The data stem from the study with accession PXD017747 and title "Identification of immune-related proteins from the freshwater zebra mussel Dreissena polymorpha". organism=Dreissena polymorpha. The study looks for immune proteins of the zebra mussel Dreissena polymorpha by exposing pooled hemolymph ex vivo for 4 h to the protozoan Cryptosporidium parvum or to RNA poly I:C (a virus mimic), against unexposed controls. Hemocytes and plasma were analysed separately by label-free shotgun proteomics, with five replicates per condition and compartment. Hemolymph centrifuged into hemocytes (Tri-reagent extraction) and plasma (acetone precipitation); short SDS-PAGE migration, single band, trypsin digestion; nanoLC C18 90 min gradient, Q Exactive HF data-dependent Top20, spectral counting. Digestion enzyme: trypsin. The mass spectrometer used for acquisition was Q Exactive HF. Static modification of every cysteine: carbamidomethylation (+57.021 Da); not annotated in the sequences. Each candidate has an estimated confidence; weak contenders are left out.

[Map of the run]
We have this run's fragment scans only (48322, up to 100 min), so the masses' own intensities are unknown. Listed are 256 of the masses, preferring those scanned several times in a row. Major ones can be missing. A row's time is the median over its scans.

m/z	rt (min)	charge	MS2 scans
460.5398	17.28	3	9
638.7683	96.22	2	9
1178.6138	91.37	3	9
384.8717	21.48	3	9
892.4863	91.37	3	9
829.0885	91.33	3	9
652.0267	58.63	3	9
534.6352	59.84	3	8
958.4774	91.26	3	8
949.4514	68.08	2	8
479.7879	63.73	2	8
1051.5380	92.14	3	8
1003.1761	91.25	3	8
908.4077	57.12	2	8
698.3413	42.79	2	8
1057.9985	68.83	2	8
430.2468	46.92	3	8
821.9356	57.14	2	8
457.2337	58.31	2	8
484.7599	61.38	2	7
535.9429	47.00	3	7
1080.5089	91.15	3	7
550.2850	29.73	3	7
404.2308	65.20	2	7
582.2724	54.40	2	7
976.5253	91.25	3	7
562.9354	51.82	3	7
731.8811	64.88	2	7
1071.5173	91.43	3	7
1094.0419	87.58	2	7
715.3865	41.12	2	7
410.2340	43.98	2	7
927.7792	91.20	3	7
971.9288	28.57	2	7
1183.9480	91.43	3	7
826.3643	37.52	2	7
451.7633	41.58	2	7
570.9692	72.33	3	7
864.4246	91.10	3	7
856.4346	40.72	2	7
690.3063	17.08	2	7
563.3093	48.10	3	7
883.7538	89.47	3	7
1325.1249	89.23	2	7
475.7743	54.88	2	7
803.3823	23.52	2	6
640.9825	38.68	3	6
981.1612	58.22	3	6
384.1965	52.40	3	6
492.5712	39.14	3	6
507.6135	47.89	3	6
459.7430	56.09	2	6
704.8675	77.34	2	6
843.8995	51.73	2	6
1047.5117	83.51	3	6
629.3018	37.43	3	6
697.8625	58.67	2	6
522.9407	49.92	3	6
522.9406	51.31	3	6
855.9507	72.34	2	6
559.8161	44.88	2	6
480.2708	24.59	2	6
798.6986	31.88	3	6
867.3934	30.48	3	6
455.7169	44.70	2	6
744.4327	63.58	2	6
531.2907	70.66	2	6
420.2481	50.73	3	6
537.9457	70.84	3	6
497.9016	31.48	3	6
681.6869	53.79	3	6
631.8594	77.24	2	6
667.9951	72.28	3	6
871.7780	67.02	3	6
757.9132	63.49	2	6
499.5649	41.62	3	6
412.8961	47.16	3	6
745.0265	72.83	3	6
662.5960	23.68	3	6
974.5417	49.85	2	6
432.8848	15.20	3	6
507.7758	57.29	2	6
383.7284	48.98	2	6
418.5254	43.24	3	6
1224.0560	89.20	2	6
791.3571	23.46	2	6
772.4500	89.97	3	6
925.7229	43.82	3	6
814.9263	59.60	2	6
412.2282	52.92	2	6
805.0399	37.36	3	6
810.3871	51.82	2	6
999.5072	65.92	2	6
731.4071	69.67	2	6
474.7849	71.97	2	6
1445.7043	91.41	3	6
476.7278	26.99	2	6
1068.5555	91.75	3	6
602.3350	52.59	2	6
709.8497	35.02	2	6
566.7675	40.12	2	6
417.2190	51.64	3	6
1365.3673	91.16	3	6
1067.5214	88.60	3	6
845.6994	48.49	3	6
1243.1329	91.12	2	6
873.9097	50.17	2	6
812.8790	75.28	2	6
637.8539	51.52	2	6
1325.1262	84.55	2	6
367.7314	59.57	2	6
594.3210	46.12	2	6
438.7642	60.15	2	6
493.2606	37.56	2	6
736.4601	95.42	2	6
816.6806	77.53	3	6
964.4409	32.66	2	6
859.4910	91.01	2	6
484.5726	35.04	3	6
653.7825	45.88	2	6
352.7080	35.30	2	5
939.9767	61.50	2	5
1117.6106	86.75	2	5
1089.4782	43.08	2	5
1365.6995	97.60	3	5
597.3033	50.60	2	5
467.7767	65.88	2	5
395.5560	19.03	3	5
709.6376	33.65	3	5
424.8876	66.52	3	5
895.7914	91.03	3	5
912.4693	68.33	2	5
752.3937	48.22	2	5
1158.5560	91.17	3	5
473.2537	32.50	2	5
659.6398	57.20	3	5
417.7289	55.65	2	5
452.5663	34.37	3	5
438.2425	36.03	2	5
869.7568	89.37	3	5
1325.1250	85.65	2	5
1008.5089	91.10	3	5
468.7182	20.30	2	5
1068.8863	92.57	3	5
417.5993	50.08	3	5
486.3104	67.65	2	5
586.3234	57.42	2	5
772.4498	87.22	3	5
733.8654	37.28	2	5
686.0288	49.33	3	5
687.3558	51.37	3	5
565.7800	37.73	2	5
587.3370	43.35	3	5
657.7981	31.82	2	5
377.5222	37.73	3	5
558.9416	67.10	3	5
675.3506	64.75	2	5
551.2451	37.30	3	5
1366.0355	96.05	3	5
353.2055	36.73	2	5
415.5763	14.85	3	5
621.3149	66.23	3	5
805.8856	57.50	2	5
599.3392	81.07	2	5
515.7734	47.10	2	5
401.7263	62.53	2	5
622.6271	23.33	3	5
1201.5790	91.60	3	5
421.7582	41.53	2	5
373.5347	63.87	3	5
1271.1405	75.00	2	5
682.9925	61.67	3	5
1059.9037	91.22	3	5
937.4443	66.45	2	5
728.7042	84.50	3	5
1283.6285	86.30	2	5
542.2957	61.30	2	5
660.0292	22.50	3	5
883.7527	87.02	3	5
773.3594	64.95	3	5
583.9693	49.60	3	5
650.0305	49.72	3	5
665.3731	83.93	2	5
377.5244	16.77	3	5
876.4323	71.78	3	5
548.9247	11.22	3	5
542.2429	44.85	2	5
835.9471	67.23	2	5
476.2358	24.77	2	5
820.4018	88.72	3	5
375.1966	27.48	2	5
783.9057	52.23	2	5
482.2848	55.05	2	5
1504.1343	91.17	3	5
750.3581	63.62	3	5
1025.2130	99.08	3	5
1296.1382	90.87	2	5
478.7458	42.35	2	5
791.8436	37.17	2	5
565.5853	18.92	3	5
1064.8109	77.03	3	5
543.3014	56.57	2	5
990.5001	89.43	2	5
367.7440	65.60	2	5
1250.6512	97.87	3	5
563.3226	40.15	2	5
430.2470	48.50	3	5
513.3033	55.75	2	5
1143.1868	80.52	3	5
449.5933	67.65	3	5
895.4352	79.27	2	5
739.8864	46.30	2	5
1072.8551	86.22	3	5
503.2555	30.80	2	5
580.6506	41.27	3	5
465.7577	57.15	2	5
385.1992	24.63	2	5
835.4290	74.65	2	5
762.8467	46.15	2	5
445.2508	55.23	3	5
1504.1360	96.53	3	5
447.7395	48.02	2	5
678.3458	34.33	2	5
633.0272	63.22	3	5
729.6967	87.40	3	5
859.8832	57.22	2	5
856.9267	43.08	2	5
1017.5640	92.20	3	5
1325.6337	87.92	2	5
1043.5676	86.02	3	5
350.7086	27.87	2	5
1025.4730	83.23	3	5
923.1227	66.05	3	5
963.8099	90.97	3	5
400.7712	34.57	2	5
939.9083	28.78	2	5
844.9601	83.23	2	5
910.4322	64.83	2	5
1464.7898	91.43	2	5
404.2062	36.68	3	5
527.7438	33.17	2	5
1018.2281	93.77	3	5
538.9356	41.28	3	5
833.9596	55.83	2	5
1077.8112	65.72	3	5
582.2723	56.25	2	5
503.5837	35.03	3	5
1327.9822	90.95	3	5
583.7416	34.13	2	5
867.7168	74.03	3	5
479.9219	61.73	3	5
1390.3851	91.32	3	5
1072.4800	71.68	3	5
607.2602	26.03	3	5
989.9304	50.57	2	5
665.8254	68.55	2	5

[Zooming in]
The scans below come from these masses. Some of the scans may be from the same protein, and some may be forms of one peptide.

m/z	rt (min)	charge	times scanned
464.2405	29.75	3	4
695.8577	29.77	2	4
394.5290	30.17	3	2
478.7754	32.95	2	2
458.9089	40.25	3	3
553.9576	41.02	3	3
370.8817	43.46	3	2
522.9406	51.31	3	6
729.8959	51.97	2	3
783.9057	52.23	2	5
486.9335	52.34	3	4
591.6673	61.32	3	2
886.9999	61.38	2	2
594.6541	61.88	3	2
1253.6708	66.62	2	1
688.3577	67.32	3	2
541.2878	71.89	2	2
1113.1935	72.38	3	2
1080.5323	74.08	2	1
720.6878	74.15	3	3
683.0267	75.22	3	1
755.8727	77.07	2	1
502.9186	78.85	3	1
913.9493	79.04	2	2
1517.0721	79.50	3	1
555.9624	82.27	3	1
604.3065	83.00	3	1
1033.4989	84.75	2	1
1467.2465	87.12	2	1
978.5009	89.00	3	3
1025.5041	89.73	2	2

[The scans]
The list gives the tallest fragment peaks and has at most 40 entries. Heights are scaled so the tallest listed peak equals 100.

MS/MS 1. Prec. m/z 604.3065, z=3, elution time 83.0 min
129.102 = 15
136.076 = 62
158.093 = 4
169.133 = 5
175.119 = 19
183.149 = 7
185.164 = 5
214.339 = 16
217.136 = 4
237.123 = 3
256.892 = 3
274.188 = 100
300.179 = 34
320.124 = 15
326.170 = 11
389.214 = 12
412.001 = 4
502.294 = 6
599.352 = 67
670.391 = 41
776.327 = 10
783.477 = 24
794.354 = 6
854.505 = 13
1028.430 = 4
Possible identities:
1) FGDMLETYAIAPIDVR, probability 0.99
From: NTR domain-containing protein (DPMN_172131, A0A9D4E2J1)
Peak assignments: 175.119 is y1; 274.188 is y2; 389.214 is y3; 502.294 is y4; 599.352 is y5; 300.179 is y5(2+); 670.391 is y6; 783.477 is y7; 854.505 is y8; 320.124 is b3; 1028.430 is b9; 158.093 is y1-17; 776.327 is b7-18; 326.170 is internal PID; 136.076 is Y immonium

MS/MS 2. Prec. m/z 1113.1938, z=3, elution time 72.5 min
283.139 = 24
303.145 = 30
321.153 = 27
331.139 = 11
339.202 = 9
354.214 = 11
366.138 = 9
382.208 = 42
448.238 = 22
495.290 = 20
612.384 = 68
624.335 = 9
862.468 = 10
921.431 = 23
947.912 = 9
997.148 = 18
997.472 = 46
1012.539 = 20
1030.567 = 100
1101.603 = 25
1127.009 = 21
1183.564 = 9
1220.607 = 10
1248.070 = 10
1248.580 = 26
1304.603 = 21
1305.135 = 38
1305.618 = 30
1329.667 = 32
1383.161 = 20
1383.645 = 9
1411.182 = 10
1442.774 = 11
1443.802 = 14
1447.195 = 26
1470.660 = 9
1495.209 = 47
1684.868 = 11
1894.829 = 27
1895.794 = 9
Possible identities:
1) GGSFPAGGVLELSATVHESATGKEESEFDDSVK, probability 0.90
From: NTR domain-containing protein (DPMN_172131, A0A9D4E2J1)
Peak assignments: 448.238 is y4; 1470.660 is y13; 1894.829 is y17; 947.912 is y17(2+); 1127.009 is y21(2+); 1183.564 is y22(2+); 1248.070 is y23(2+); 1304.603 is y24(2+); 1411.182 is y27(2+); 1495.209 is y29(2+); 331.139 is b4-18; 1305.618 is b27-18(2+); 283.139 is internal PAGG; 382.208 is internal PAGGV; 495.290 is internal PAGGVL; 1248.580 is y23(2+) 13C

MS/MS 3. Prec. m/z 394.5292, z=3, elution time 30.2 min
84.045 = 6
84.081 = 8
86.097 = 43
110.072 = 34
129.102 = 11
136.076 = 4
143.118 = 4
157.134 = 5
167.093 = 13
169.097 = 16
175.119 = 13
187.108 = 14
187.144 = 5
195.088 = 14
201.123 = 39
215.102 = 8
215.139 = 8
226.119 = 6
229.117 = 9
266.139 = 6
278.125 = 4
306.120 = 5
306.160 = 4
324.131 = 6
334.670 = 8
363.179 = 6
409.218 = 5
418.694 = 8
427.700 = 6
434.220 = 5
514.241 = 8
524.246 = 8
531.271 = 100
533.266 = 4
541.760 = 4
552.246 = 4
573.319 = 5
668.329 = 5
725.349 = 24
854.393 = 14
Possible identities:
1) VDLEGHPQMR, probability 0.99
From: NTR domain-containing protein (DPMN_172131, A0A9D4E2J1)
Peak assignments: 175.119 is y1; 306.160 is y2; 434.220 is y3; 531.271 is y4; 266.139 is y4(2+); 668.329 is y5; 334.670 is y5(2+); 725.349 is y6; 363.179 is y6(2+); 854.393 is y7; 427.700 is y7(2+); 541.760 is y9(2+); 215.102 is b2; 418.694 is y7-18(2+); 187.108 is a2; 167.093 is internal GH-28; 195.088 is internal GH; 201.123 is internal DL-28; 226.119 is internal PQ; 229.117 is internal DL; 306.120 is internal EGH-18; 324.131 is internal EGH; 84.045 is E-18 immonium; 86.097 is L/I immonium; 110.072 is H immonium

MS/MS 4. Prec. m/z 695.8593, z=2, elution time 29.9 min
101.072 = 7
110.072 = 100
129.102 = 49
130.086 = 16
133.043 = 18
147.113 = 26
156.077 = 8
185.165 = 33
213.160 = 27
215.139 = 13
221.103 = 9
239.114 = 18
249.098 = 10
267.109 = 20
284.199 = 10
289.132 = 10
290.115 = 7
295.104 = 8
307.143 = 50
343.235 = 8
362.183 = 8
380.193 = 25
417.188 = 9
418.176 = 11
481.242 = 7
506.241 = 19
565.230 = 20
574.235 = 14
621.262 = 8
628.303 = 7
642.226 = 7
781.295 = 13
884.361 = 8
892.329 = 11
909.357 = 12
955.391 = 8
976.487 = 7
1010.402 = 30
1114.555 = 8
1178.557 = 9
Possible identities:
1) VLAMDENM[Oxidation]KPVK, probability 0.85
2) VLAM[Oxidation]DENMKPVK, probability 0.05
From: NTR domain-containing protein (DPMN_172131, A0A9D4E2J1)
Peak assignments (first sequence): 147.113 is y1; 343.235 is y3; 976.487 is y8; 1178.557 is y10; 213.160 is b2; 284.199 is b3; 129.102 is y1-18; 130.086 is y1-17; 1114.555 is y10-64; 185.165 is a2

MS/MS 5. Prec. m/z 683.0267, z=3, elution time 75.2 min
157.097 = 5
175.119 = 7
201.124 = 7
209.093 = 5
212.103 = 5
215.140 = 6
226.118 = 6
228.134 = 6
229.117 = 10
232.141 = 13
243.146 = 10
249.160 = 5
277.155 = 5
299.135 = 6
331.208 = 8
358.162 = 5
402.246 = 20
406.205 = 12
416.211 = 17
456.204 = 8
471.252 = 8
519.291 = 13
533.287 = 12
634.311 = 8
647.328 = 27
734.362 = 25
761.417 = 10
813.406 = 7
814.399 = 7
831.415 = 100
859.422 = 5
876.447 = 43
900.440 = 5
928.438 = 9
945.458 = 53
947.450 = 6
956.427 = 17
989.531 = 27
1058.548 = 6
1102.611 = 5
Possible identities:
1) NKYLEIDLINPSNMAVGR, probability 0.99
From: NTR domain-containing protein (DPMN_172131, A0A9D4E2J1)
Peak assignments: 175.119 is y1; 232.141 is y2; 331.208 is y3; 402.246 is y4; 533.287 is y5; 647.328 is y6; 734.362 is y7; 831.415 is y8; 416.211 is y8(2+); 945.458 is y9; 1058.548 is y10; 243.146 is b2; 406.205 is b3; 519.291 is b4; 761.417 is b6; 876.447 is b7; 989.531 is b8; 1102.611 is b9; 813.406 is y8-18; 928.438 is y9-17; 226.118 is b2-17; 859.422 is b7-17; 157.097 is internal VG; 201.124 is internal ID-28; 212.103 is internal NP; 228.134 is internal IN; 229.117 is internal ID; 249.160 is internal YL-28; 277.155 is internal YL; 299.135 is internal NPS; 358.162 is internal EID

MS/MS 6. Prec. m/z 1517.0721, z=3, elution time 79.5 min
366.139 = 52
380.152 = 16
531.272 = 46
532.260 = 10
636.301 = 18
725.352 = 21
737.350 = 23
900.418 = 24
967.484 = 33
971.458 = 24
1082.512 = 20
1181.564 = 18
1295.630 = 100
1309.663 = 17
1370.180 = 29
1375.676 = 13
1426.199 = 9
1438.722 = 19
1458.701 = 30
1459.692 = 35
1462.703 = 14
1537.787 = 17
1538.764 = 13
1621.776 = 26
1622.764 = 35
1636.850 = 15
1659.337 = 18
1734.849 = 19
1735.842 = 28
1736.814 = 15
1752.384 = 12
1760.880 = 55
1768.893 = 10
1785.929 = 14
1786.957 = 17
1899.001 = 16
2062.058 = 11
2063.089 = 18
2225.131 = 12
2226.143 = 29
Possible identities:
1) VFTPGFSNYGEQIQ[Deamidated]LQPFTADETNNIVVEKVDLEGHPQMR, probability 0.25
2) VFTPGFSNYGEQIQLQ[Deamidated]PFTADETNNIVVEKVDLEGHPQMR, probability 0.25
3) VFTPGFSNYGEQ[Deamidated]IQLQPFTADETNNIVVEKVDLEGHPQMR, probability 0.25
4) VFTPGFSN[Deamidated]YGEQIQLQPFTADETNNIVVEKVDLEGHPQMR, probability 0.10
From: NTR domain-containing protein (DPMN_172131, A0A9D4E2J1)
Peak assignments (first sequence): 531.272 is y4; 725.352 is y6; 967.484 is y8; 1082.512 is y9; 1181.564 is y10; 1309.663 is y11; 1438.722 is y12; 1537.787 is y13; 1636.850 is y14; 1370.180 is y24(2+); 1768.893 is y31(2+); 2062.058 is y18-17

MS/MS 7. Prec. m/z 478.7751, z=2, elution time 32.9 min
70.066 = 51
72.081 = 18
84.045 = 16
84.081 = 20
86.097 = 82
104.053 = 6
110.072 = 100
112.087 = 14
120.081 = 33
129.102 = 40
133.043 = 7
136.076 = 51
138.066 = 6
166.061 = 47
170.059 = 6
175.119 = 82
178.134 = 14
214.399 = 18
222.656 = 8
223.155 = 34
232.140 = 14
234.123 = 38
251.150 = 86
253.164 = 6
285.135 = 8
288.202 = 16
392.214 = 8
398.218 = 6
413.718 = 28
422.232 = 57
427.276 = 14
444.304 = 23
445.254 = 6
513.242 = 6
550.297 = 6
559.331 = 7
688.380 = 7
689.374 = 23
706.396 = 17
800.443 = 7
Possible identities:
1) LHFDIRR, probability 0.80
From: a variant or close relative of NTR domain-containing protein (DPMN_172131, A0A9D4E2J1), if the peptide is right
Peak assignments: 175.119 is y1; 444.304 is y3; 559.331 is y4; 706.396 is y5; 422.232 is y6(2+); 251.150 is b2; 398.218 is b3; 513.242 is b4; 427.276 is y3-17; 689.374 is y5-17; 413.718 is y6-17(2+); 223.155 is a2; 285.135 is internal HF; 86.097 is L/I immonium; 110.072 is H immonium; 112.087 is R-17 immonium; 120.081 is F immonium

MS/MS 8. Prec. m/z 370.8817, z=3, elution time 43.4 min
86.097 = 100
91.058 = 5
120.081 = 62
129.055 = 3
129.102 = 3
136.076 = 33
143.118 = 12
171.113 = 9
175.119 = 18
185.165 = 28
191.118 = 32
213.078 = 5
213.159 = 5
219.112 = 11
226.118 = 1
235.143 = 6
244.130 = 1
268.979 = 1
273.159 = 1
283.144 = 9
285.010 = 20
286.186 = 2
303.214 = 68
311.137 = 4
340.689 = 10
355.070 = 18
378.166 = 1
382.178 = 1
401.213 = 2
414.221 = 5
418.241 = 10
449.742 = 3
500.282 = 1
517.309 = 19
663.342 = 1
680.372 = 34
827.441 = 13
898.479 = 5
Possible identities:
1) IVAFYVDKR, probability 0.99
From: NTR domain-containing protein (DPMN_172131, A0A9D4E2J1)
Peak assignments: 175.119 is y1; 303.214 is y2; 418.241 is y3; 517.309 is y4; 680.372 is y5; 340.689 is y5(2+); 827.441 is y6; 414.221 is y6(2+); 898.479 is y7; 449.742 is y7(2+); 213.159 is b2; 286.186 is y2-17; 401.213 is y3-17; 500.282 is y4-17; 663.342 is y5-17; 185.165 is a2; 143.118 is internal VA-28; 171.113 is internal VA; 191.118 is internal AF-28; 219.112 is internal AF; 244.130 is internal DK; 283.144 is internal FY-28; 311.137 is internal FY; 378.166 is internal YVD; 382.178 is internal AFY; 86.097 is L/I immonium; 120.081 is F immonium; 136.076 is Y immonium

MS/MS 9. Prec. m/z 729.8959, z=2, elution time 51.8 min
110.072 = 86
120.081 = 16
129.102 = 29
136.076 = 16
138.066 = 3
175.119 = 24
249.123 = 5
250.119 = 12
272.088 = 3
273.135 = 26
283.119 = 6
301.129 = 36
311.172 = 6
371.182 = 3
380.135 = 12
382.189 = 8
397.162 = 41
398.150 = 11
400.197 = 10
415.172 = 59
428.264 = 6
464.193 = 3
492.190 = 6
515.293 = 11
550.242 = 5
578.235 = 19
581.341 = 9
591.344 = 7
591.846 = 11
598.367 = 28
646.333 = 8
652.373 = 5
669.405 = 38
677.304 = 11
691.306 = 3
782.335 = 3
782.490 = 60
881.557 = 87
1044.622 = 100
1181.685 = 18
Possible identities:
1) NYHYVIAPNVIR, probability 0.99
From: NTR domain-containing protein (DPMN_172131, A0A9D4E2J1)
Peak assignments: 175.119 is y1; 598.367 is y5; 669.405 is y6; 782.490 is y7; 881.557 is y8; 1044.622 is y9; 1181.685 is y10; 591.344 is y10(2+); 415.172 is b3; 578.235 is b4; 677.304 is b5; 581.341 is y5-17; 652.373 is y6-17; 397.162 is b3-18; 398.150 is b3-17; 250.119 is a2; 550.242 is a4; 273.135 is internal YH-28; 301.129 is internal YH; 311.172 is internal PNV; 400.197 is internal HYV; 464.193 is internal YHY; 110.072 is H immonium; 136.076 is Y immonium

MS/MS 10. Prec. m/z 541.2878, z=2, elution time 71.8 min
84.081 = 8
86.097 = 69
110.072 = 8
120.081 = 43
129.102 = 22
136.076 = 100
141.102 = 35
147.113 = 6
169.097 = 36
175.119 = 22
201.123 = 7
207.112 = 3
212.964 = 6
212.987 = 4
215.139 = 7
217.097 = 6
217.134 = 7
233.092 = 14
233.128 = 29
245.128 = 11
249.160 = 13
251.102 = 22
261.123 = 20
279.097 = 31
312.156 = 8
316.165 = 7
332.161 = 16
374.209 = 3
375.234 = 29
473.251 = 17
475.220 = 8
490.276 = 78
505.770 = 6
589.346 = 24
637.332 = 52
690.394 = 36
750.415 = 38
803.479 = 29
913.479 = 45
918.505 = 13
Possible identities:
1) APYIFDLSR, probability 0.95
From: NTR domain-containing protein (DPMN_172131, A0A9D4E2J1)
Peak assignments: 175.119 is y1; 375.234 is y3; 637.332 is y5; 750.415 is y6; 913.479 is y7; 505.770 is y8(2+); 169.097 is b2; 332.161 is b3; 245.128 is y2-17; 141.102 is a2; 201.123 is internal LS; 233.128 is internal PY-28; 261.123 is internal PY; 374.209 is internal PYI; 86.097 is L/I immonium; 120.081 is F immonium; 136.076 is Y immonium

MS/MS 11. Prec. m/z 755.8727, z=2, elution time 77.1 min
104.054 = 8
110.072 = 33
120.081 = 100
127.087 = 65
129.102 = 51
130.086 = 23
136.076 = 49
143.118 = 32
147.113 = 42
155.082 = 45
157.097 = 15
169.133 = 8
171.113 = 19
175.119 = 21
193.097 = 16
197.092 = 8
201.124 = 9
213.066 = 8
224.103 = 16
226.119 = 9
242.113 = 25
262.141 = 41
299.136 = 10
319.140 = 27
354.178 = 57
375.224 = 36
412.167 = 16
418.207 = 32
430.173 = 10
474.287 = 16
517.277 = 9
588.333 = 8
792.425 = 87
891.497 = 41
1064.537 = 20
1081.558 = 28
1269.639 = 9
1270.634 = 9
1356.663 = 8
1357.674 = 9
Possible identities:
1) GPSGMW[Trp->Kynurenin]VGFNVIDK, probability 0.90
From: NTR domain-containing protein (DPMN_172131, A0A9D4E2J1)
Peak assignments: 147.113 is y1; 262.141 is y2; 375.224 is y3; 474.287 is y4; 588.333 is y5; 792.425 is y7; 891.497 is y8; 1081.558 is y9; 1269.639 is y11; 1356.663 is y12; 155.082 is b2; 242.113 is b3; 299.136 is b4; 430.173 is b5; 129.102 is y1-18; 130.086 is y1-17; 1064.537 is y9-17; 224.103 is b3-18; 412.167 is b5-18; 127.087 is a2; 157.097 is internal VG; 319.140 is internal GFN; 418.207 is internal VGFN; 104.054 is M immonium; 120.081 is F immonium; 1270.634 is y11 13C; 1357.674 is y12 13C

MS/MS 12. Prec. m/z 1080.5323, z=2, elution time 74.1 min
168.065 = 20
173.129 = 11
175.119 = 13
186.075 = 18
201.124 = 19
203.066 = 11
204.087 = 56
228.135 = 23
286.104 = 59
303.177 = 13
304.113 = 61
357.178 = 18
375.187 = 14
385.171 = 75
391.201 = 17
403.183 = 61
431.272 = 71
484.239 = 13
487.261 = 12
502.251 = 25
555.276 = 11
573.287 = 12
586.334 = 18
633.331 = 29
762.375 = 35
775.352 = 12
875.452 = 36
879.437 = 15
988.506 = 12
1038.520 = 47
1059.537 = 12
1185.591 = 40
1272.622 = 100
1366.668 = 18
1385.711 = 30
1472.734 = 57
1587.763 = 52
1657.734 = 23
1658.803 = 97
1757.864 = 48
Possible identities:
1) SDTVVADSLSFYIESDQRK, probability 0.90
From: NTR domain-containing protein (DPMN_172131, A0A9D4E2J1)
Peak assignments: 431.272 is y3; 633.331 is y5; 762.375 is y6; 875.452 is y7; 1038.520 is y8; 1185.591 is y9; 1272.622 is y10; 1385.711 is y11; 1472.734 is y12; 1587.763 is y13; 1658.803 is y14; 1757.864 is y15; 879.437 is y15(2+); 203.066 is b2; 304.113 is b3; 403.183 is b4; 502.251 is b5; 573.287 is b6; 775.352 is b8; 286.104 is b3-18; 385.171 is b4-18; 484.239 is b5-18; 555.276 is b6-18; 375.187 is a4; 173.129 is internal TV-28; 201.124 is internal TV

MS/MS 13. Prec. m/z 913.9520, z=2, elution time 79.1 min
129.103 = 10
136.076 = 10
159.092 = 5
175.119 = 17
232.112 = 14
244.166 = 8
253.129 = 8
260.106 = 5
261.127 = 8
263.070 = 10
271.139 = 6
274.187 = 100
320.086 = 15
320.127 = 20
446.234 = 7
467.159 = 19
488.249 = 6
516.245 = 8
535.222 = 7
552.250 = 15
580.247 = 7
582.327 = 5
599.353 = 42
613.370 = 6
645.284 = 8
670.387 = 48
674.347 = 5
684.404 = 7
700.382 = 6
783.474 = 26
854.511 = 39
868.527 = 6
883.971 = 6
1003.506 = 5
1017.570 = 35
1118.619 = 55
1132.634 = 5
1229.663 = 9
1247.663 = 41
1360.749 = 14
Against scan 1, this peptide measures about 15.99 Da heavier. Shared peaks include scan 1's b3, y1, y2, y5, y6, y7 and y8.
Possible identities:
1) FGDM[Oxidation]LETYAIAPIDVR, probability 0.99
From: NTR domain-containing protein (DPMN_172131, A0A9D4E2J1)
Peak assignments: 175.119 is y1; 274.187 is y2; 599.353 is y5; 670.387 is y6; 783.474 is y7; 854.511 is y8; 1017.570 is y9; 1118.619 is y10; 1247.663 is y11; 1360.749 is y12; 320.127 is b3; 467.159 is b4; 580.247 is b5; 582.327 is y5-17; 1229.663 is y11-18; 516.245 is b5-64; 645.284 is b6-64; 552.250 is a5; 261.127 is internal M[Oxidation]L; 263.070 is internal DM[Oxidation]; 136.076 is Y immonium

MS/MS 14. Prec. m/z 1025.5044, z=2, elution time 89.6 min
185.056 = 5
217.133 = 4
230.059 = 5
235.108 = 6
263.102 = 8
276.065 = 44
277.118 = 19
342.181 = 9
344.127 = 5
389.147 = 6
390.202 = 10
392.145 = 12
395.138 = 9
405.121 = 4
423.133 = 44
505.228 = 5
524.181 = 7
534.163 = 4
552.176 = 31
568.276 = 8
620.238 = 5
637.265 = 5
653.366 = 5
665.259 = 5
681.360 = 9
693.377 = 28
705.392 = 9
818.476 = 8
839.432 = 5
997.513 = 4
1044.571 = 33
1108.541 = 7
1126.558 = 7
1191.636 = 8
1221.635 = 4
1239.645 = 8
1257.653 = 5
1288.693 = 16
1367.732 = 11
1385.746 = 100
Possible identities:
1) CDFELPPFPEIGTWTIK, probability 0.99
From: NTR domain-containing protein (DPMN_172131, A0A9D4E2J1)
Peak assignments: 705.392 is y6; 818.476 is y7; 1044.571 is y9; 1191.636 is y10; 1288.693 is y11; 1385.746 is y12; 693.377 is y12(2+); 276.065 is b2; 423.133 is b3; 552.176 is b4; 665.259 is b5; 1367.732 is y12-18; 405.121 is b3-18; 534.163 is b4-18; 395.138 is a3; 524.181 is a4; 637.265 is a5; 235.108 is internal DF-28; 263.102 is internal DF; 277.118 is internal FE; 342.181 is internal PPF; 390.202 is internal FEL; 392.145 is internal DFE; 505.228 is internal DFEL; 568.276 is internal PPFPE; 681.360 is internal PPFPEI

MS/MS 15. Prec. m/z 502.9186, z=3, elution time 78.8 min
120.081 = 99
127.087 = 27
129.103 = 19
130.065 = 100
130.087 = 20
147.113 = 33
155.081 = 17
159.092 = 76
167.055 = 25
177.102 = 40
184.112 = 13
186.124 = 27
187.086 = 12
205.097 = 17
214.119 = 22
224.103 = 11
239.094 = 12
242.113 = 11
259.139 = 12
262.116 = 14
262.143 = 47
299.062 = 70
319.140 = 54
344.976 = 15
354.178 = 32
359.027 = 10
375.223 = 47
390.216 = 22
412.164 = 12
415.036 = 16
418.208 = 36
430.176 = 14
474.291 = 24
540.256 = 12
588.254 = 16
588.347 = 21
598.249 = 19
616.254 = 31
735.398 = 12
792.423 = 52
Compared with scan 11, the neutral mass is about 4.00 Da lighter. The peaks in common include scan 11's b2, b3, b5, y1, y2, y3, y4 and y7.
Possible identities:
1) GPSGMWVGFNVIDK, probability 0.99
From: NTR domain-containing protein (DPMN_172131, A0A9D4E2J1)
Peak assignments: 147.113 is y1; 262.143 is y2; 375.223 is y3; 474.291 is y4; 735.398 is y6; 792.423 is y7; 155.081 is b2; 242.113 is b3; 430.176 is b5; 616.254 is b6; 129.103 is y1-18; 130.087 is y1-17; 224.103 is b3-18; 412.164 is b5-18; 598.249 is b6-18; 127.087 is a2; 214.119 is a3; 177.102 is internal GF-28; 205.097 is internal GF; 262.116 is internal FN; 319.140 is internal GFN; 418.208 is internal VGFN; 120.081 is F immonium; 159.092 is W immonium

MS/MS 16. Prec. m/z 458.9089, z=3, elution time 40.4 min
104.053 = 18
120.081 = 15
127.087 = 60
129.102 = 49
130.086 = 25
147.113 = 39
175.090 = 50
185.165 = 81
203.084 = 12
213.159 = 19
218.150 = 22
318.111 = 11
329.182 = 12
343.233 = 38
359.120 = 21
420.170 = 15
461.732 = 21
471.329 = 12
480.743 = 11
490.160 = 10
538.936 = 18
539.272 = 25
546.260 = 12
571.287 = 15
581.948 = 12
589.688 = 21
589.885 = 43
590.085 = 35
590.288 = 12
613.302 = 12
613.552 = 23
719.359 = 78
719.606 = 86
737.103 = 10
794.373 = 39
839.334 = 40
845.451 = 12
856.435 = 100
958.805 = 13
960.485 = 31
Against scan 4, this peptide measures about 16.00 Da lighter. The peaks in common include scan 4's b2, y1 and y3. Moved by the same mass: that scan's y8 to 960.485.
Possible identities:
1) VLAMDENMKPVK, probability 0.99
From: NTR domain-containing protein (DPMN_172131, A0A9D4E2J1)
Peak assignments: 147.113 is y1; 343.233 is y3; 471.329 is y4; 845.451 is y7; 960.485 is y8; 480.743 is y8(2+); 546.260 is y9(2+); 213.159 is b2; 129.102 is y1-18; 130.086 is y1-17; 185.165 is a2; 318.111 is internal AMD; 359.120 is internal DEN; 490.160 is internal MDEN; 104.053 is M immonium

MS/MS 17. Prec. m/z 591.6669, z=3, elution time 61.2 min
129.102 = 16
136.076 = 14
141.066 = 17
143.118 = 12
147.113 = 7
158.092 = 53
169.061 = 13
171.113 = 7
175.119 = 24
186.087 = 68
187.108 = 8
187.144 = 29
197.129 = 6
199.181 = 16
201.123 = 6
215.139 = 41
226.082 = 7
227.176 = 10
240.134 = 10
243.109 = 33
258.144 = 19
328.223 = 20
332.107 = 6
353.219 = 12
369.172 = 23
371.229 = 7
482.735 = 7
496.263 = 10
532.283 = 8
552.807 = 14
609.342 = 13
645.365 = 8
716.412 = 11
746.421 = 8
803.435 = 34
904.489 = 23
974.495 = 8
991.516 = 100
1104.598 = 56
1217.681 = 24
Possible identities:
1) NAGVTLLISTGTLNKDR, probability 0.99
From: NTR domain-containing protein (DPMN_172131, A0A9D4E2J1)
Peak assignments: 175.119 is y1; 532.283 is y4; 645.365 is y5; 746.421 is y6; 803.435 is y7; 904.489 is y8; 991.516 is y9; 496.263 is y9(2+); 1104.598 is y10; 552.807 is y10(2+); 1217.681 is y11; 609.342 is y11(2+); 716.412 is y13(2+); 186.087 is b2; 243.109 is b3; 974.495 is y9-17; 169.061 is b2-17; 226.082 is b3-17; 158.092 is a2; 187.144 is internal TL-28; 197.129 is internal TL-18; 199.181 is internal LL-28; 201.123 is internal VT; 215.139 is internal TL; 227.176 is internal LL; 240.134 is internal GVT-18; 258.144 is internal GVT; 328.223 is internal TLL; 371.229 is internal GVTL

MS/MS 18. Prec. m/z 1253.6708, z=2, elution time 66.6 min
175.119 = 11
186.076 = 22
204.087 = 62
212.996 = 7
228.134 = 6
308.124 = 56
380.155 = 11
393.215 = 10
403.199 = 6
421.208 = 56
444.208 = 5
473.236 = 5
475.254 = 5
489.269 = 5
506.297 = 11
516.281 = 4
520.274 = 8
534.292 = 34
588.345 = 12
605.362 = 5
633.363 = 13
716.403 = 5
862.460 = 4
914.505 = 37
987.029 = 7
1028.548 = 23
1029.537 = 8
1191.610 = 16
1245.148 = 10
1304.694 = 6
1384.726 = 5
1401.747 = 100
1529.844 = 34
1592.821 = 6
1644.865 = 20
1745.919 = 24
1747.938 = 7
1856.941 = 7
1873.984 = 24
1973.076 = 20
Possible identities:
1) SGYLIVQTDKPLYNPTQTVNVR, probability 0.99
From: NTR domain-containing protein (DPMN_172131, A0A9D4E2J1)
Peak assignments: 175.119 is y1; 588.345 is y5; 716.403 is y6; 914.505 is y8; 1028.548 is y9; 1191.610 is y10; 1304.694 is y11; 1401.747 is y12; 1529.844 is y13; 1644.865 is y14; 1745.919 is y15; 1873.984 is y16; 987.029 is y17(2+); 308.124 is b3; 421.208 is b4; 534.292 is b5; 633.363 is b6; 862.460 is b8; 1592.821 is b14; 1384.726 is y12-17; 1856.941 is y16-17; 403.199 is b4-18; 516.281 is b5-18; 393.215 is a4; 506.297 is a5; 605.362 is a6; 1245.148 is precursor-17(2+); 228.134 is internal VQ; 444.208 is internal VQTD; 473.236 is internal QTDK

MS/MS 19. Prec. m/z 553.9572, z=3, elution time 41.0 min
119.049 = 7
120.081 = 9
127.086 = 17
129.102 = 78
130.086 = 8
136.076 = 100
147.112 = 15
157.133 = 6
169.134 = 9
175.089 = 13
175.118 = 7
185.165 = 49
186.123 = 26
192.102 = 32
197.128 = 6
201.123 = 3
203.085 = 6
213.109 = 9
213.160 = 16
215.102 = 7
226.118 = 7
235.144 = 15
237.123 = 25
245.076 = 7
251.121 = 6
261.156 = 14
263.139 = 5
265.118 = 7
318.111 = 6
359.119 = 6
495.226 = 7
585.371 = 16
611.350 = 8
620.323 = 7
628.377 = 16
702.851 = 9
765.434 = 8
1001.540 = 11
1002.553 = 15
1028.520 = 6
Possible identities:
1) VLAMDENMKPVK[Carbamyl]NK, probability 0.30
2) VLAMDENMK[Carbamyl]PVKNK, probability 0.05
From: NTR domain-containing protein (DPMN_172131, A0A9D4E2J1), if the peptide is right
Peak assignments (first sequence): 147.112 is y1; 261.156 is y2; 628.377 is y5; 213.160 is b2; 129.102 is y1-18; 130.086 is y1-17; 611.350 is y5-17; 185.165 is a2; 318.111 is internal AMD; 359.119 is internal DEN

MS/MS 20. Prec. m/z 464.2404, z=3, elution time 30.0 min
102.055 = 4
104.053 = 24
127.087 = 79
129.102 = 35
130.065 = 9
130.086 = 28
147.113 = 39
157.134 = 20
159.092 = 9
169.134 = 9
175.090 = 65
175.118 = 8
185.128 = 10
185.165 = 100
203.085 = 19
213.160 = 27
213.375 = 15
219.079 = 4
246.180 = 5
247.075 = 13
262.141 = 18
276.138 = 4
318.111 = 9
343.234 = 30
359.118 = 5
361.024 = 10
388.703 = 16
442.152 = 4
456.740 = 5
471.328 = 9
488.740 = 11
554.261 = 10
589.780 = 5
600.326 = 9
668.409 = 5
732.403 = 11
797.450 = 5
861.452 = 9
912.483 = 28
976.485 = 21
Same neutral mass as scan 4, at another charge and at about the same time. The peaks in common include scan 4's b2, y1, y3 and y8.
Possible identities:
1) VLAMDENM[Oxidation]KPVK, probability 0.99
From: NTR domain-containing protein (DPMN_172131, A0A9D4E2J1)
Peak assignments: 147.113 is y1; 246.180 is y2; 343.234 is y3; 471.328 is y4; 732.403 is y6; 861.452 is y7; 976.485 is y8; 488.740 is y8(2+); 554.261 is y9(2+); 589.780 is y10(2+); 213.160 is b2; 129.102 is y1-18; 130.086 is y1-17; 668.409 is y6-64; 797.450 is y7-64; 912.483 is y8-64; 456.740 is y8-64(2+); 185.165 is a2; 157.134 is internal LA-28; 175.090 is internal AM-28; 185.128 is internal LA; 203.085 is internal AM; 219.079 is internal MD-28; 247.075 is internal MD; 276.138 is internal M[Oxidation]K; 318.111 is internal AMD; 359.118 is internal DEN; 102.055 is E immonium; 104.053 is M immonium

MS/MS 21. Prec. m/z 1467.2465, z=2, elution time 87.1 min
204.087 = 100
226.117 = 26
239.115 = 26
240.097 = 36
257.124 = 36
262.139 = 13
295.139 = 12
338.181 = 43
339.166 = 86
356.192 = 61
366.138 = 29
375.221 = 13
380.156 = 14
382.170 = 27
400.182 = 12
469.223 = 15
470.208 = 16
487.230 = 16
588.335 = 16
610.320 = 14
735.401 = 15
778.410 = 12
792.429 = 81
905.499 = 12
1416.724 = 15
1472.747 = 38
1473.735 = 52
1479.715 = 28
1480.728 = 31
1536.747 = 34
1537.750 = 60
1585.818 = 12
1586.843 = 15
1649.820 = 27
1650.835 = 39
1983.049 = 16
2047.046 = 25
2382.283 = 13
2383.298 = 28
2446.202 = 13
Compared with scan 15, this peptide measures about 1426.74 Da heavier. Recurring here: scan 15's y2, y3, y6 and y7.
Possible identities:
1) QQVLPGASSPLSVFGPSGM[Oxidation]WVGFNVIDK, probability 0.75
2) QQVLP[Oxidation]GASSPLSVFGPSGMWVGFNVIDK, probability 0.10
From: NTR domain-containing protein (DPMN_172131, A0A9D4E2J1)
Peak assignments (first sequence): 262.139 is y2; 375.221 is y3; 588.335 is y5; 735.401 is y6; 792.429 is y7; 257.124 is b2; 356.192 is b3; 239.115 is b2-18; 240.097 is b2-17; 338.181 is b3-18; 339.166 is b3-17; 226.117 is internal PGA; 400.182 is internal PGASS

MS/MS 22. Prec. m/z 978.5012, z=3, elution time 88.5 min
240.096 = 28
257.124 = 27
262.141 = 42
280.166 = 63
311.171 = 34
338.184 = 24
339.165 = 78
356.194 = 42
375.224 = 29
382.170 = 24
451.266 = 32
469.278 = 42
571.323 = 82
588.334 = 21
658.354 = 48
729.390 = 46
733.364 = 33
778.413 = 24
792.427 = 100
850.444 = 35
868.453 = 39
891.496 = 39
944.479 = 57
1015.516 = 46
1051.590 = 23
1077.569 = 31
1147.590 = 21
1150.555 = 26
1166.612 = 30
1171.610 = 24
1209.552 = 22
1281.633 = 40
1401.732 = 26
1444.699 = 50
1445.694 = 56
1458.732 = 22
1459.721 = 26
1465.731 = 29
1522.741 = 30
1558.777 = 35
Compared with scan 15, the neutral mass is about 1426.75 Da heavier. The peaks in common include scan 15's y2, y3 and y7.
Possible identities:
1) QQVLPGASSPLSVFGPSGM[Oxidation]WVGFNVIDK, probability 0.90
From: NTR domain-containing protein (DPMN_172131, A0A9D4E2J1)
Peak assignments: 262.141 is y2; 375.224 is y3; 588.334 is y5; 792.427 is y7; 891.496 is y8; 1077.569 is y9; 1281.633 is y11; 1465.731 is y13; 733.364 is y13(2+); 1522.741 is y14; 257.124 is b2; 356.194 is b3; 469.278 is b4; 868.453 is b9; 240.096 is b2-17; 338.184 is b3-18; 339.165 is b3-17; 451.266 is b4-18; 850.444 is b9-18

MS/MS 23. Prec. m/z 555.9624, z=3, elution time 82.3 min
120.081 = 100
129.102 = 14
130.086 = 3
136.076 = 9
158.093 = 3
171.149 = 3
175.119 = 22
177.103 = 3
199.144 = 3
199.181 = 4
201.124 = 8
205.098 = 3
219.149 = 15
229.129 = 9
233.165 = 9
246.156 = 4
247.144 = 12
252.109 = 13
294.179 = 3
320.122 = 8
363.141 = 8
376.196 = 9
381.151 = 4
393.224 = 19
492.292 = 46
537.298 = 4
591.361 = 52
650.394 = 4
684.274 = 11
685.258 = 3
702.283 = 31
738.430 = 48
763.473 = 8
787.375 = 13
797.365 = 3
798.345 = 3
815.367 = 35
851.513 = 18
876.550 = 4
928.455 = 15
Possible identities:
1) HNEYTGILFVVFAR, probability 0.99
From: NTR domain-containing protein (DPMN_172131, A0A9D4E2J1)
Peak assignments: 175.119 is y1; 246.156 is y2; 393.224 is y3; 492.292 is y4; 591.361 is y5; 738.430 is y6; 851.513 is y7; 252.109 is b2; 381.151 is b3; 702.283 is b6; 815.367 is b7; 928.455 is b8; 158.093 is y1-17; 229.129 is y2-17; 376.196 is y3-17; 363.141 is b3-18; 684.274 is b6-18; 685.258 is b6-17; 798.345 is b7-17; 787.375 is a7; 171.149 is internal VV-28; 199.144 is internal VV; 219.149 is internal FV-28; 247.144 is internal FV; 120.081 is F immonium; 136.076 is Y immonium

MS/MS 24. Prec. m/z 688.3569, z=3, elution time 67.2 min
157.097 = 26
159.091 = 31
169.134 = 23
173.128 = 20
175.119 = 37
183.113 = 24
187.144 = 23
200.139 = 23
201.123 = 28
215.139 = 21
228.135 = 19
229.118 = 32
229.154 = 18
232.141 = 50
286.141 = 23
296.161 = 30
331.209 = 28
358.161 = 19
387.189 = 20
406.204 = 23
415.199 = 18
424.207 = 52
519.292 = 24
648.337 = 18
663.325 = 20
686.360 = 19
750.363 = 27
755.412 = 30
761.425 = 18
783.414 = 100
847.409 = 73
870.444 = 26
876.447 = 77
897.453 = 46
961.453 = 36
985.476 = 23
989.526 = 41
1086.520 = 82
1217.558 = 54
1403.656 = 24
Compared with scan 5, this peptide measures about 15.99 Da heavier. The peaks in common include that scan's b4, b6, b7, b8, y1, y2 and y3. Moved by the same mass, divided by the ion's charge: that scan's y6 to 663.325, y7 to 750.363, y8 to 847.409, y8(2+) to 424.207, y9 to 961.453.
Possible identities:
1) NKYLEIDLINPSNM[Oxidation]AVGR, probability 0.99
From: NTR domain-containing protein (DPMN_172131, A0A9D4E2J1)
Peak assignments: 175.119 is y1; 232.141 is y2; 331.209 is y3; 663.325 is y6; 750.363 is y7; 847.409 is y8; 424.207 is y8(2+); 961.453 is y9; 519.292 is b4; 648.337 is b5; 761.425 is b6; 876.447 is b7; 989.526 is b8; 686.360 is y7-64; 783.414 is y8-64; 415.199 is y8-18(2+); 897.453 is y9-64; 157.097 is internal VG; 200.139 is internal IN-28; 201.123 is internal ID-28; 228.135 is internal IN; 229.118 is internal ID; 358.161 is internal EID

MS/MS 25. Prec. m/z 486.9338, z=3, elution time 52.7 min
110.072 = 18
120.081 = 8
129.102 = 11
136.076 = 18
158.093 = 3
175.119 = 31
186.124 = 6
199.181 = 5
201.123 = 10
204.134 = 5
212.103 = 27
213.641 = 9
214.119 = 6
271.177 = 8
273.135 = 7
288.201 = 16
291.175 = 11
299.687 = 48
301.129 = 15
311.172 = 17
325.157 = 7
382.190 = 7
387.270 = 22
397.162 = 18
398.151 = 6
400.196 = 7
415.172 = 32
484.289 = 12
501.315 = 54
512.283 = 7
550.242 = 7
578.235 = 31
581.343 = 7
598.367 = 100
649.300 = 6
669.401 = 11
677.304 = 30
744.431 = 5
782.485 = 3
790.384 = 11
Same neutral mass as scan 9, at another charge. Recurring here: that scan's b3, b4, b5, y1, y5, y6 and y7.
Possible identities:
1) NYHYVIAPNVIR, probability 0.99
From: NTR domain-containing protein (DPMN_172131, A0A9D4E2J1)
Peak assignments: 175.119 is y1; 288.201 is y2; 387.270 is y3; 501.315 is y4; 598.367 is y5; 299.687 is y5(2+); 669.401 is y6; 782.485 is y7; 415.172 is b3; 578.235 is b4; 677.304 is b5; 790.384 is b6; 158.093 is y1-17; 271.177 is y2-17; 484.289 is y4-17; 581.343 is y5-17; 291.175 is y5-17(2+); 397.162 is b3-18; 398.151 is b3-17; 550.242 is a4; 186.124 is internal NV-28; 212.103 is internal PN; 214.119 is internal NV; 273.135 is internal YH-28; 301.129 is internal YH; 311.172 is internal PNV; 400.196 is internal HYV; 110.072 is H immonium; 136.076 is Y immonium

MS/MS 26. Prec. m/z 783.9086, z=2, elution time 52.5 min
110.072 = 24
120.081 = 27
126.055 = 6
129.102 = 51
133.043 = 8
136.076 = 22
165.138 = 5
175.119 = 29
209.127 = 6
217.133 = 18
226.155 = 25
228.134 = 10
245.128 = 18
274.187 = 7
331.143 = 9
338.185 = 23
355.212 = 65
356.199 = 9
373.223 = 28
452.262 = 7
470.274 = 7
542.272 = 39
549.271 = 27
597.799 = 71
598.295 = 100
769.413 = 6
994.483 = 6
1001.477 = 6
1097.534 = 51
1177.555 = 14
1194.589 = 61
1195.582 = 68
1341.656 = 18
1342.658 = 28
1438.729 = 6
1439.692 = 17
Possible identities:
1) KPFPPGSSINGFYR, probability 0.99
From: NTR domain-containing protein (DPMN_172131, A0A9D4E2J1)
Peak assignments: 175.119 is y1; 338.185 is y2; 542.272 is y4; 1097.534 is y10; 549.271 is y10(2+); 1194.589 is y11; 597.799 is y11(2+); 1341.656 is y12; 226.155 is b2; 373.223 is b3; 470.274 is b4; 356.199 is b7(2+); 1177.555 is y11-17; 209.127 is b2-17; 355.212 is b3-18; 452.262 is b4-18; 217.133 is internal PF-28; 228.134 is internal IN; 245.128 is internal PF; 120.081 is F immonium; 136.076 is Y immonium; 1195.582 is y11 13C; 1342.658 is y12 13C

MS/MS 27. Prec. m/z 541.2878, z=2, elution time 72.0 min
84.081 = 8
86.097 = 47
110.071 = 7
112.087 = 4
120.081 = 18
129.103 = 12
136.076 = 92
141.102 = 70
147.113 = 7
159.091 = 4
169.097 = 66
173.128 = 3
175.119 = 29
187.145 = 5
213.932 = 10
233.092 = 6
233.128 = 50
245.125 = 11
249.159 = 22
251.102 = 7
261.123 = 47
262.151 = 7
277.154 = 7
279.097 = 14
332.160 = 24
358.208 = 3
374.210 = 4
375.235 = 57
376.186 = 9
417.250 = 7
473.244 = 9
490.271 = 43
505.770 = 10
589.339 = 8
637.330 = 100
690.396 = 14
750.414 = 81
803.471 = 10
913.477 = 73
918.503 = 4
The same precursor as scan 10 and at about the same time. Shared peaks include scan 10's b2, b3, y1, y3, y5, y6, y7 and y8(2+).
Possible identities:
1) APYIFDLSR, probability 0.99
From: NTR domain-containing protein (DPMN_172131, A0A9D4E2J1)
Peak assignments: 175.119 is y1; 262.151 is y2; 375.235 is y3; 637.330 is y5; 750.414 is y6; 913.477 is y7; 505.770 is y8(2+); 169.097 is b2; 332.160 is b3; 245.125 is y2-17; 358.208 is y3-17; 141.102 is a2; 233.128 is internal PY-28; 249.159 is internal YI-28; 261.123 is internal PY; 277.154 is internal YI; 374.210 is internal PYI; 376.186 is internal IFD; 86.097 is L/I immonium; 112.087 is R-17 immonium; 120.081 is F immonium; 136.076 is Y immonium

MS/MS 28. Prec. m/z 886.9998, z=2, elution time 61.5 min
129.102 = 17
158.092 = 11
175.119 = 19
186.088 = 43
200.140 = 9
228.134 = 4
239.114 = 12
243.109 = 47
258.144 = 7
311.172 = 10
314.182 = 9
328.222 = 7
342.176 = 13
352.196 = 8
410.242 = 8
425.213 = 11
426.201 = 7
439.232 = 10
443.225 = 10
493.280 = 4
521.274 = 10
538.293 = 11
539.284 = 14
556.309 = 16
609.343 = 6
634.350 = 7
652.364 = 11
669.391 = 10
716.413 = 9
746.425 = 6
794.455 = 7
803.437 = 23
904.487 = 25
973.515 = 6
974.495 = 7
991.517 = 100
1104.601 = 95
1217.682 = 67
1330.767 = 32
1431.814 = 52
The same neutral mass as scan 17, at another charge and at about the same time. Recurring here: scan 17's y1, y7, y8, y9, y10, y11, y11(2+) and y13(2+).
Possible identities:
1) NAGVTLLISTGTLNKDR, probability 0.99
From: NTR domain-containing protein (DPMN_172131, A0A9D4E2J1)
Peak assignments: 175.119 is y1; 803.437 is y7; 904.487 is y8; 991.517 is y9; 1104.601 is y10; 1217.682 is y11; 609.343 is y11(2+); 1330.767 is y12; 1431.814 is y13; 716.413 is y13(2+); 794.455 is y15(2+); 186.088 is b2; 243.109 is b3; 342.176 is b4; 443.225 is b5; 556.309 is b6; 669.391 is b7; 973.515 is y9-18; 974.495 is y9-17; 425.213 is b5-18; 426.201 is b5-17; 538.293 is b6-18; 539.284 is b6-17; 652.364 is b7-17; 158.092 is a2; 314.182 is a4; 200.140 is internal LN-28; 228.134 is internal LN; 258.144 is internal GVT; 328.222 is internal TLL

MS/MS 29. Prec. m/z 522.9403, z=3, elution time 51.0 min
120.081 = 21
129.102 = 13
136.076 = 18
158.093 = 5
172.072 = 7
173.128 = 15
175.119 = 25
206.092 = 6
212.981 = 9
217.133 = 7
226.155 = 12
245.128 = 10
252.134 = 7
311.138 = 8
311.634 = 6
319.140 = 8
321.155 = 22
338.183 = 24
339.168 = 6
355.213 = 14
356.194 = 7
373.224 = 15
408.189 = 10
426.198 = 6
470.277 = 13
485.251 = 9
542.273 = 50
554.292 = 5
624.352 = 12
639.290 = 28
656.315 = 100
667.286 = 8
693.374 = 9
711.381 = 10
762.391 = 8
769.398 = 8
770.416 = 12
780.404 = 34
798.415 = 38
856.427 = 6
Same neutral mass as scan 26, in a different charge state. Recurring here: that scan's b2, b3, b4, b7(2+), y1, y2 and y4.
Possible identities:
1) KPFPPGSSINGFYR, probability 0.99
From: NTR domain-containing protein (DPMN_172131, A0A9D4E2J1)
Peak assignments: 175.119 is y1; 338.183 is y2; 485.251 is y3; 542.273 is y4; 656.315 is y5; 769.398 is y6; 856.427 is y7; 226.155 is b2; 373.224 is b3; 470.277 is b4; 624.352 is b6; 711.381 is b7; 356.194 is b7(2+); 798.415 is b8; 158.093 is y1-17; 321.155 is y2-17; 639.290 is y5-17; 355.213 is b3-18; 693.374 is b7-18; 780.404 is b8-18; 770.416 is a8; 172.072 is internal NG; 217.133 is internal PF-28; 245.128 is internal PF; 252.134 is internal PPG; 311.138 is internal FY; 319.140 is internal NGF; 339.168 is internal PPGS; 426.198 is internal PPGSS; 120.081 is F immonium; 136.076 is Y immonium

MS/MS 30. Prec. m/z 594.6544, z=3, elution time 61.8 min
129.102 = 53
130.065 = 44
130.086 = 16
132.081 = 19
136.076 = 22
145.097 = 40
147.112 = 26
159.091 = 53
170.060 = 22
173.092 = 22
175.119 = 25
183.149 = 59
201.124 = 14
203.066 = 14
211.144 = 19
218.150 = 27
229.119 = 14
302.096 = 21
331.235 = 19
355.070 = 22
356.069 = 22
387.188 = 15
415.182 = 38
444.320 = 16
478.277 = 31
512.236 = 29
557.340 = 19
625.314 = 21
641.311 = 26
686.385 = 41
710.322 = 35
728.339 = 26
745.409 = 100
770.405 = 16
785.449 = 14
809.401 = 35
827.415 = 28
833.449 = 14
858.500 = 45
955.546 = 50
Possible identities:
1) TAAM[Oxidation]HLSVPLGEDIIAK, probability 0.99
From: NTR domain-containing protein (DPMN_172131, A0A9D4E2J1)
Peak assignments: 147.112 is y1; 218.150 is y2; 331.235 is y3; 444.320 is y4; 745.409 is y7; 858.500 is y8; 955.546 is y9; 478.277 is y9(2+); 173.092 is b2; 641.311 is b6; 728.339 is b7; 827.415 is b8; 129.102 is y1-18; 130.086 is y1-17; 201.124 is y2-17; 710.322 is b7-18; 809.401 is b8-18; 145.097 is a2; 183.149 is internal PL-28; 211.144 is internal PL; 229.119 is internal DI; 302.096 is internal GED; 415.182 is internal LGED; 512.236 is internal PLGED

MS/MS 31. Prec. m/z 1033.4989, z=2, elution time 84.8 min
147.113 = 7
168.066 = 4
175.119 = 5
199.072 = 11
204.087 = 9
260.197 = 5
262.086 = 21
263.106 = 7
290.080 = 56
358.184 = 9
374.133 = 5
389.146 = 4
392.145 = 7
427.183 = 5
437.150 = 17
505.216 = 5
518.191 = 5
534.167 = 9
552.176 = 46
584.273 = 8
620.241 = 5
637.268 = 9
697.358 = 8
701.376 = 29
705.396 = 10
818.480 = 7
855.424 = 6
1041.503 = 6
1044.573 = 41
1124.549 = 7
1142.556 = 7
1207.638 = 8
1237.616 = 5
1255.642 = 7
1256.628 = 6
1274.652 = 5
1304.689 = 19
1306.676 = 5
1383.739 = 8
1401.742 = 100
Compared with scan 14, the neutral mass is about 15.99 Da heavier. Recurring here: scan 14's b4, y6, y7 and y9. Shifted by that mass, divided by the ion's charge: that scan's y11 to 1304.689, y12 to 1401.742, y12(2+) to 701.376.
Possible identities:
1) CDFELPP[Oxidation]FPEIGTWTIK, probability 0.60
From: NTR domain-containing protein (DPMN_172131, A0A9D4E2J1), if the peptide is right
Peak assignments: 147.113 is y1; 260.197 is y2; 705.396 is y6; 818.480 is y7; 1044.573 is y9; 1304.689 is y11; 1401.742 is y12; 701.376 is y12(2+); 552.176 is b4; 1383.739 is y12-18; 534.167 is b4-18; 374.133 is internal DFE-18; 392.145 is internal DFE; 584.273 is internal PP[Oxidation]FPE; 697.358 is internal PP[Oxidation]FPEI

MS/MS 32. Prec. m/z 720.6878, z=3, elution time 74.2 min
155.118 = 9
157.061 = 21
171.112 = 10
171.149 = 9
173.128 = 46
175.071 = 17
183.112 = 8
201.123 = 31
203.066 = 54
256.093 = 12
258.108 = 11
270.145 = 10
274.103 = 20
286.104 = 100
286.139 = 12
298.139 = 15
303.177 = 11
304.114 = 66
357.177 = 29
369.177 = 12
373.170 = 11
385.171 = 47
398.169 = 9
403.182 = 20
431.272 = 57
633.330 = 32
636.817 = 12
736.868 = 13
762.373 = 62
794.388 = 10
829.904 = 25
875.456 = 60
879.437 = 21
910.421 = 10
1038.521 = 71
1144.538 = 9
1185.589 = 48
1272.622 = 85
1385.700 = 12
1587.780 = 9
The same neutral mass as scan 12, in a different charge state and at about the same time. Recurring here: that scan's y5, y6, y7, y8, y9, y10, y11 and y15(2+).
Possible identities:
1) SDTVVADSLSFYIESDQRK, probability 0.99
From: NTR domain-containing protein (DPMN_172131, A0A9D4E2J1)
Peak assignments: 431.272 is y3; 633.330 is y5; 762.373 is y6; 875.456 is y7; 1038.521 is y8; 1185.589 is y9; 1272.622 is y10; 636.817 is y10(2+); 1385.700 is y11; 736.868 is y12(2+); 794.388 is y13(2+); 829.904 is y14(2+); 879.437 is y15(2+); 203.066 is b2; 304.114 is b3; 403.182 is b4; 286.104 is b3-18; 385.171 is b4-18; 175.071 is a2; 171.112 is internal VA; 173.128 is internal TV-28; 183.112 is internal TV-18; 201.123 is internal TV; 256.093 is internal ADS-18; 274.103 is internal ADS; 286.139 is internal VAD; 373.170 is internal VADS; 398.169 is internal SFY

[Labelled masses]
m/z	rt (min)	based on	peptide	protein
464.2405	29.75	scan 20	VLAMDENM[Oxidation]KPVK	NTR domain-containing protein (A0A9D4E2J1)
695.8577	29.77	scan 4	VLAMDENM[Oxidation]KPVK (site uncertain)	NTR domain-containing protein (A0A9D4E2J1)
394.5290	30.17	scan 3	VDLEGHPQMR	NTR domain-containing protein (A0A9D4E2J1)
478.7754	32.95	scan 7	LHFDIRR (uncertain)	a variant or close relative of NTR domain-containing protein (A0A9D4E2J1), if the peptide is right
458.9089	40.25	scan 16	VLAMDENMKPVK	NTR domain-containing protein (A0A9D4E2J1)
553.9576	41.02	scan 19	VLAMDENMKPVK[Carbamyl]NK (only a guess)	NTR domain-containing protein (A0A9D4E2J1), if the peptide is right
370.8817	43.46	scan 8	IVAFYVDKR	NTR domain-containing protein (A0A9D4E2J1)
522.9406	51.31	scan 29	KPFPPGSSINGFYR	NTR domain-containing protein (A0A9D4E2J1)
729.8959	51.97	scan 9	NYHYVIAPNVIR	NTR domain-containing protein (A0A9D4E2J1)
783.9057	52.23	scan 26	KPFPPGSSINGFYR	NTR domain-containing protein (A0A9D4E2J1)
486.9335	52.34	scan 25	NYHYVIAPNVIR	NTR domain-containing protein (A0A9D4E2J1)
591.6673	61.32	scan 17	NAGVTLLISTGTLNKDR	NTR domain-containing protein (A0A9D4E2J1)
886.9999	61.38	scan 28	NAGVTLLISTGTLNKDR	NTR domain-containing protein (A0A9D4E2J1)
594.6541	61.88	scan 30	TAAM[Oxidation]HLSVPLGEDIIAK	NTR domain-containing protein (A0A9D4E2J1)
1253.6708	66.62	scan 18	SGYLIVQTDKPLYNPTQTVNVR	NTR domain-containing protein (A0A9D4E2J1)
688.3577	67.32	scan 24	NKYLEIDLINPSNM[Oxidation]AVGR	NTR domain-containing protein (A0A9D4E2J1)
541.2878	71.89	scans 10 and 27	APYIFDLSR	NTR domain-containing protein (A0A9D4E2J1)
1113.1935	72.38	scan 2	GGSFPAGGVLELSATVHESATGKEESEFDDSVK	NTR domain-containing protein (A0A9D4E2J1)
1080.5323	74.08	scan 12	SDTVVADSLSFYIESDQRK	NTR domain-containing protein (A0A9D4E2J1)
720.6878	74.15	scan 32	SDTVVADSLSFYIESDQRK	NTR domain-containing protein (A0A9D4E2J1)
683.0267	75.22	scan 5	NKYLEIDLINPSNMAVGR	NTR domain-containing protein (A0A9D4E2J1)
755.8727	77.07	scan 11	GPSGMW[Trp->Kynurenin]VGFNVIDK	NTR domain-containing protein (A0A9D4E2J1)
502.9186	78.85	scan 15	GPSGMWVGFNVIDK	NTR domain-containing protein (A0A9D4E2J1)
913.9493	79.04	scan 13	FGDM[Oxidation]LETYAIAPIDVR	NTR domain-containing protein (A0A9D4E2J1)
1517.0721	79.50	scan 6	VFTPGFSNYGEQIQ[Deamidated]LQPFTADETNNIVVEKVDLEGHPQMR (uncertain)	NTR domain-containing protein (A0A9D4E2J1)
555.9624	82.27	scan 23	HNEYTGILFVVFAR	NTR domain-containing protein (A0A9D4E2J1)
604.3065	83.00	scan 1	FGDMLETYAIAPIDVR	NTR domain-containing protein (A0A9D4E2J1)
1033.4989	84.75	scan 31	CDFELPP[Oxidation]FPEIGTWTIK (uncertain)	NTR domain-containing protein (A0A9D4E2J1), if the peptide is right
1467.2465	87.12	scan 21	QQVLPGASSPLSVFGPSGM[Oxidation]WVGFNVIDK (site uncertain)	NTR domain-containing protein (A0A9D4E2J1)
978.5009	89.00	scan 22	QQVLPGASSPLSVFGPSGM[Oxidation]WVGFNVIDK	NTR domain-containing protein (A0A9D4E2J1)
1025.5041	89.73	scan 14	CDFELPPFPEIGTWTIK	NTR domain-containing protein (A0A9D4E2J1)

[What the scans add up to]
- Scans 1, 2, 3, 4, 5, 6, 8, 9, 10, 11, 12, 13, 14, 15, 16, 17, 18, 20, 21, 22, 23, 24, 25, 26, 27, 28, 29, 30 and 32: 18 peptides of NTR domain-containing protein (DPMN_172131, A0A9D4E2J1). These scans cover residues 23-34, 129-211, 214-229, 319-351, 355-363, 436-475, 483-496, 506-522, 529-556, 566-593 and 634-650 of its 1747 residues. Scans 7, 19 and 31 may belong here too.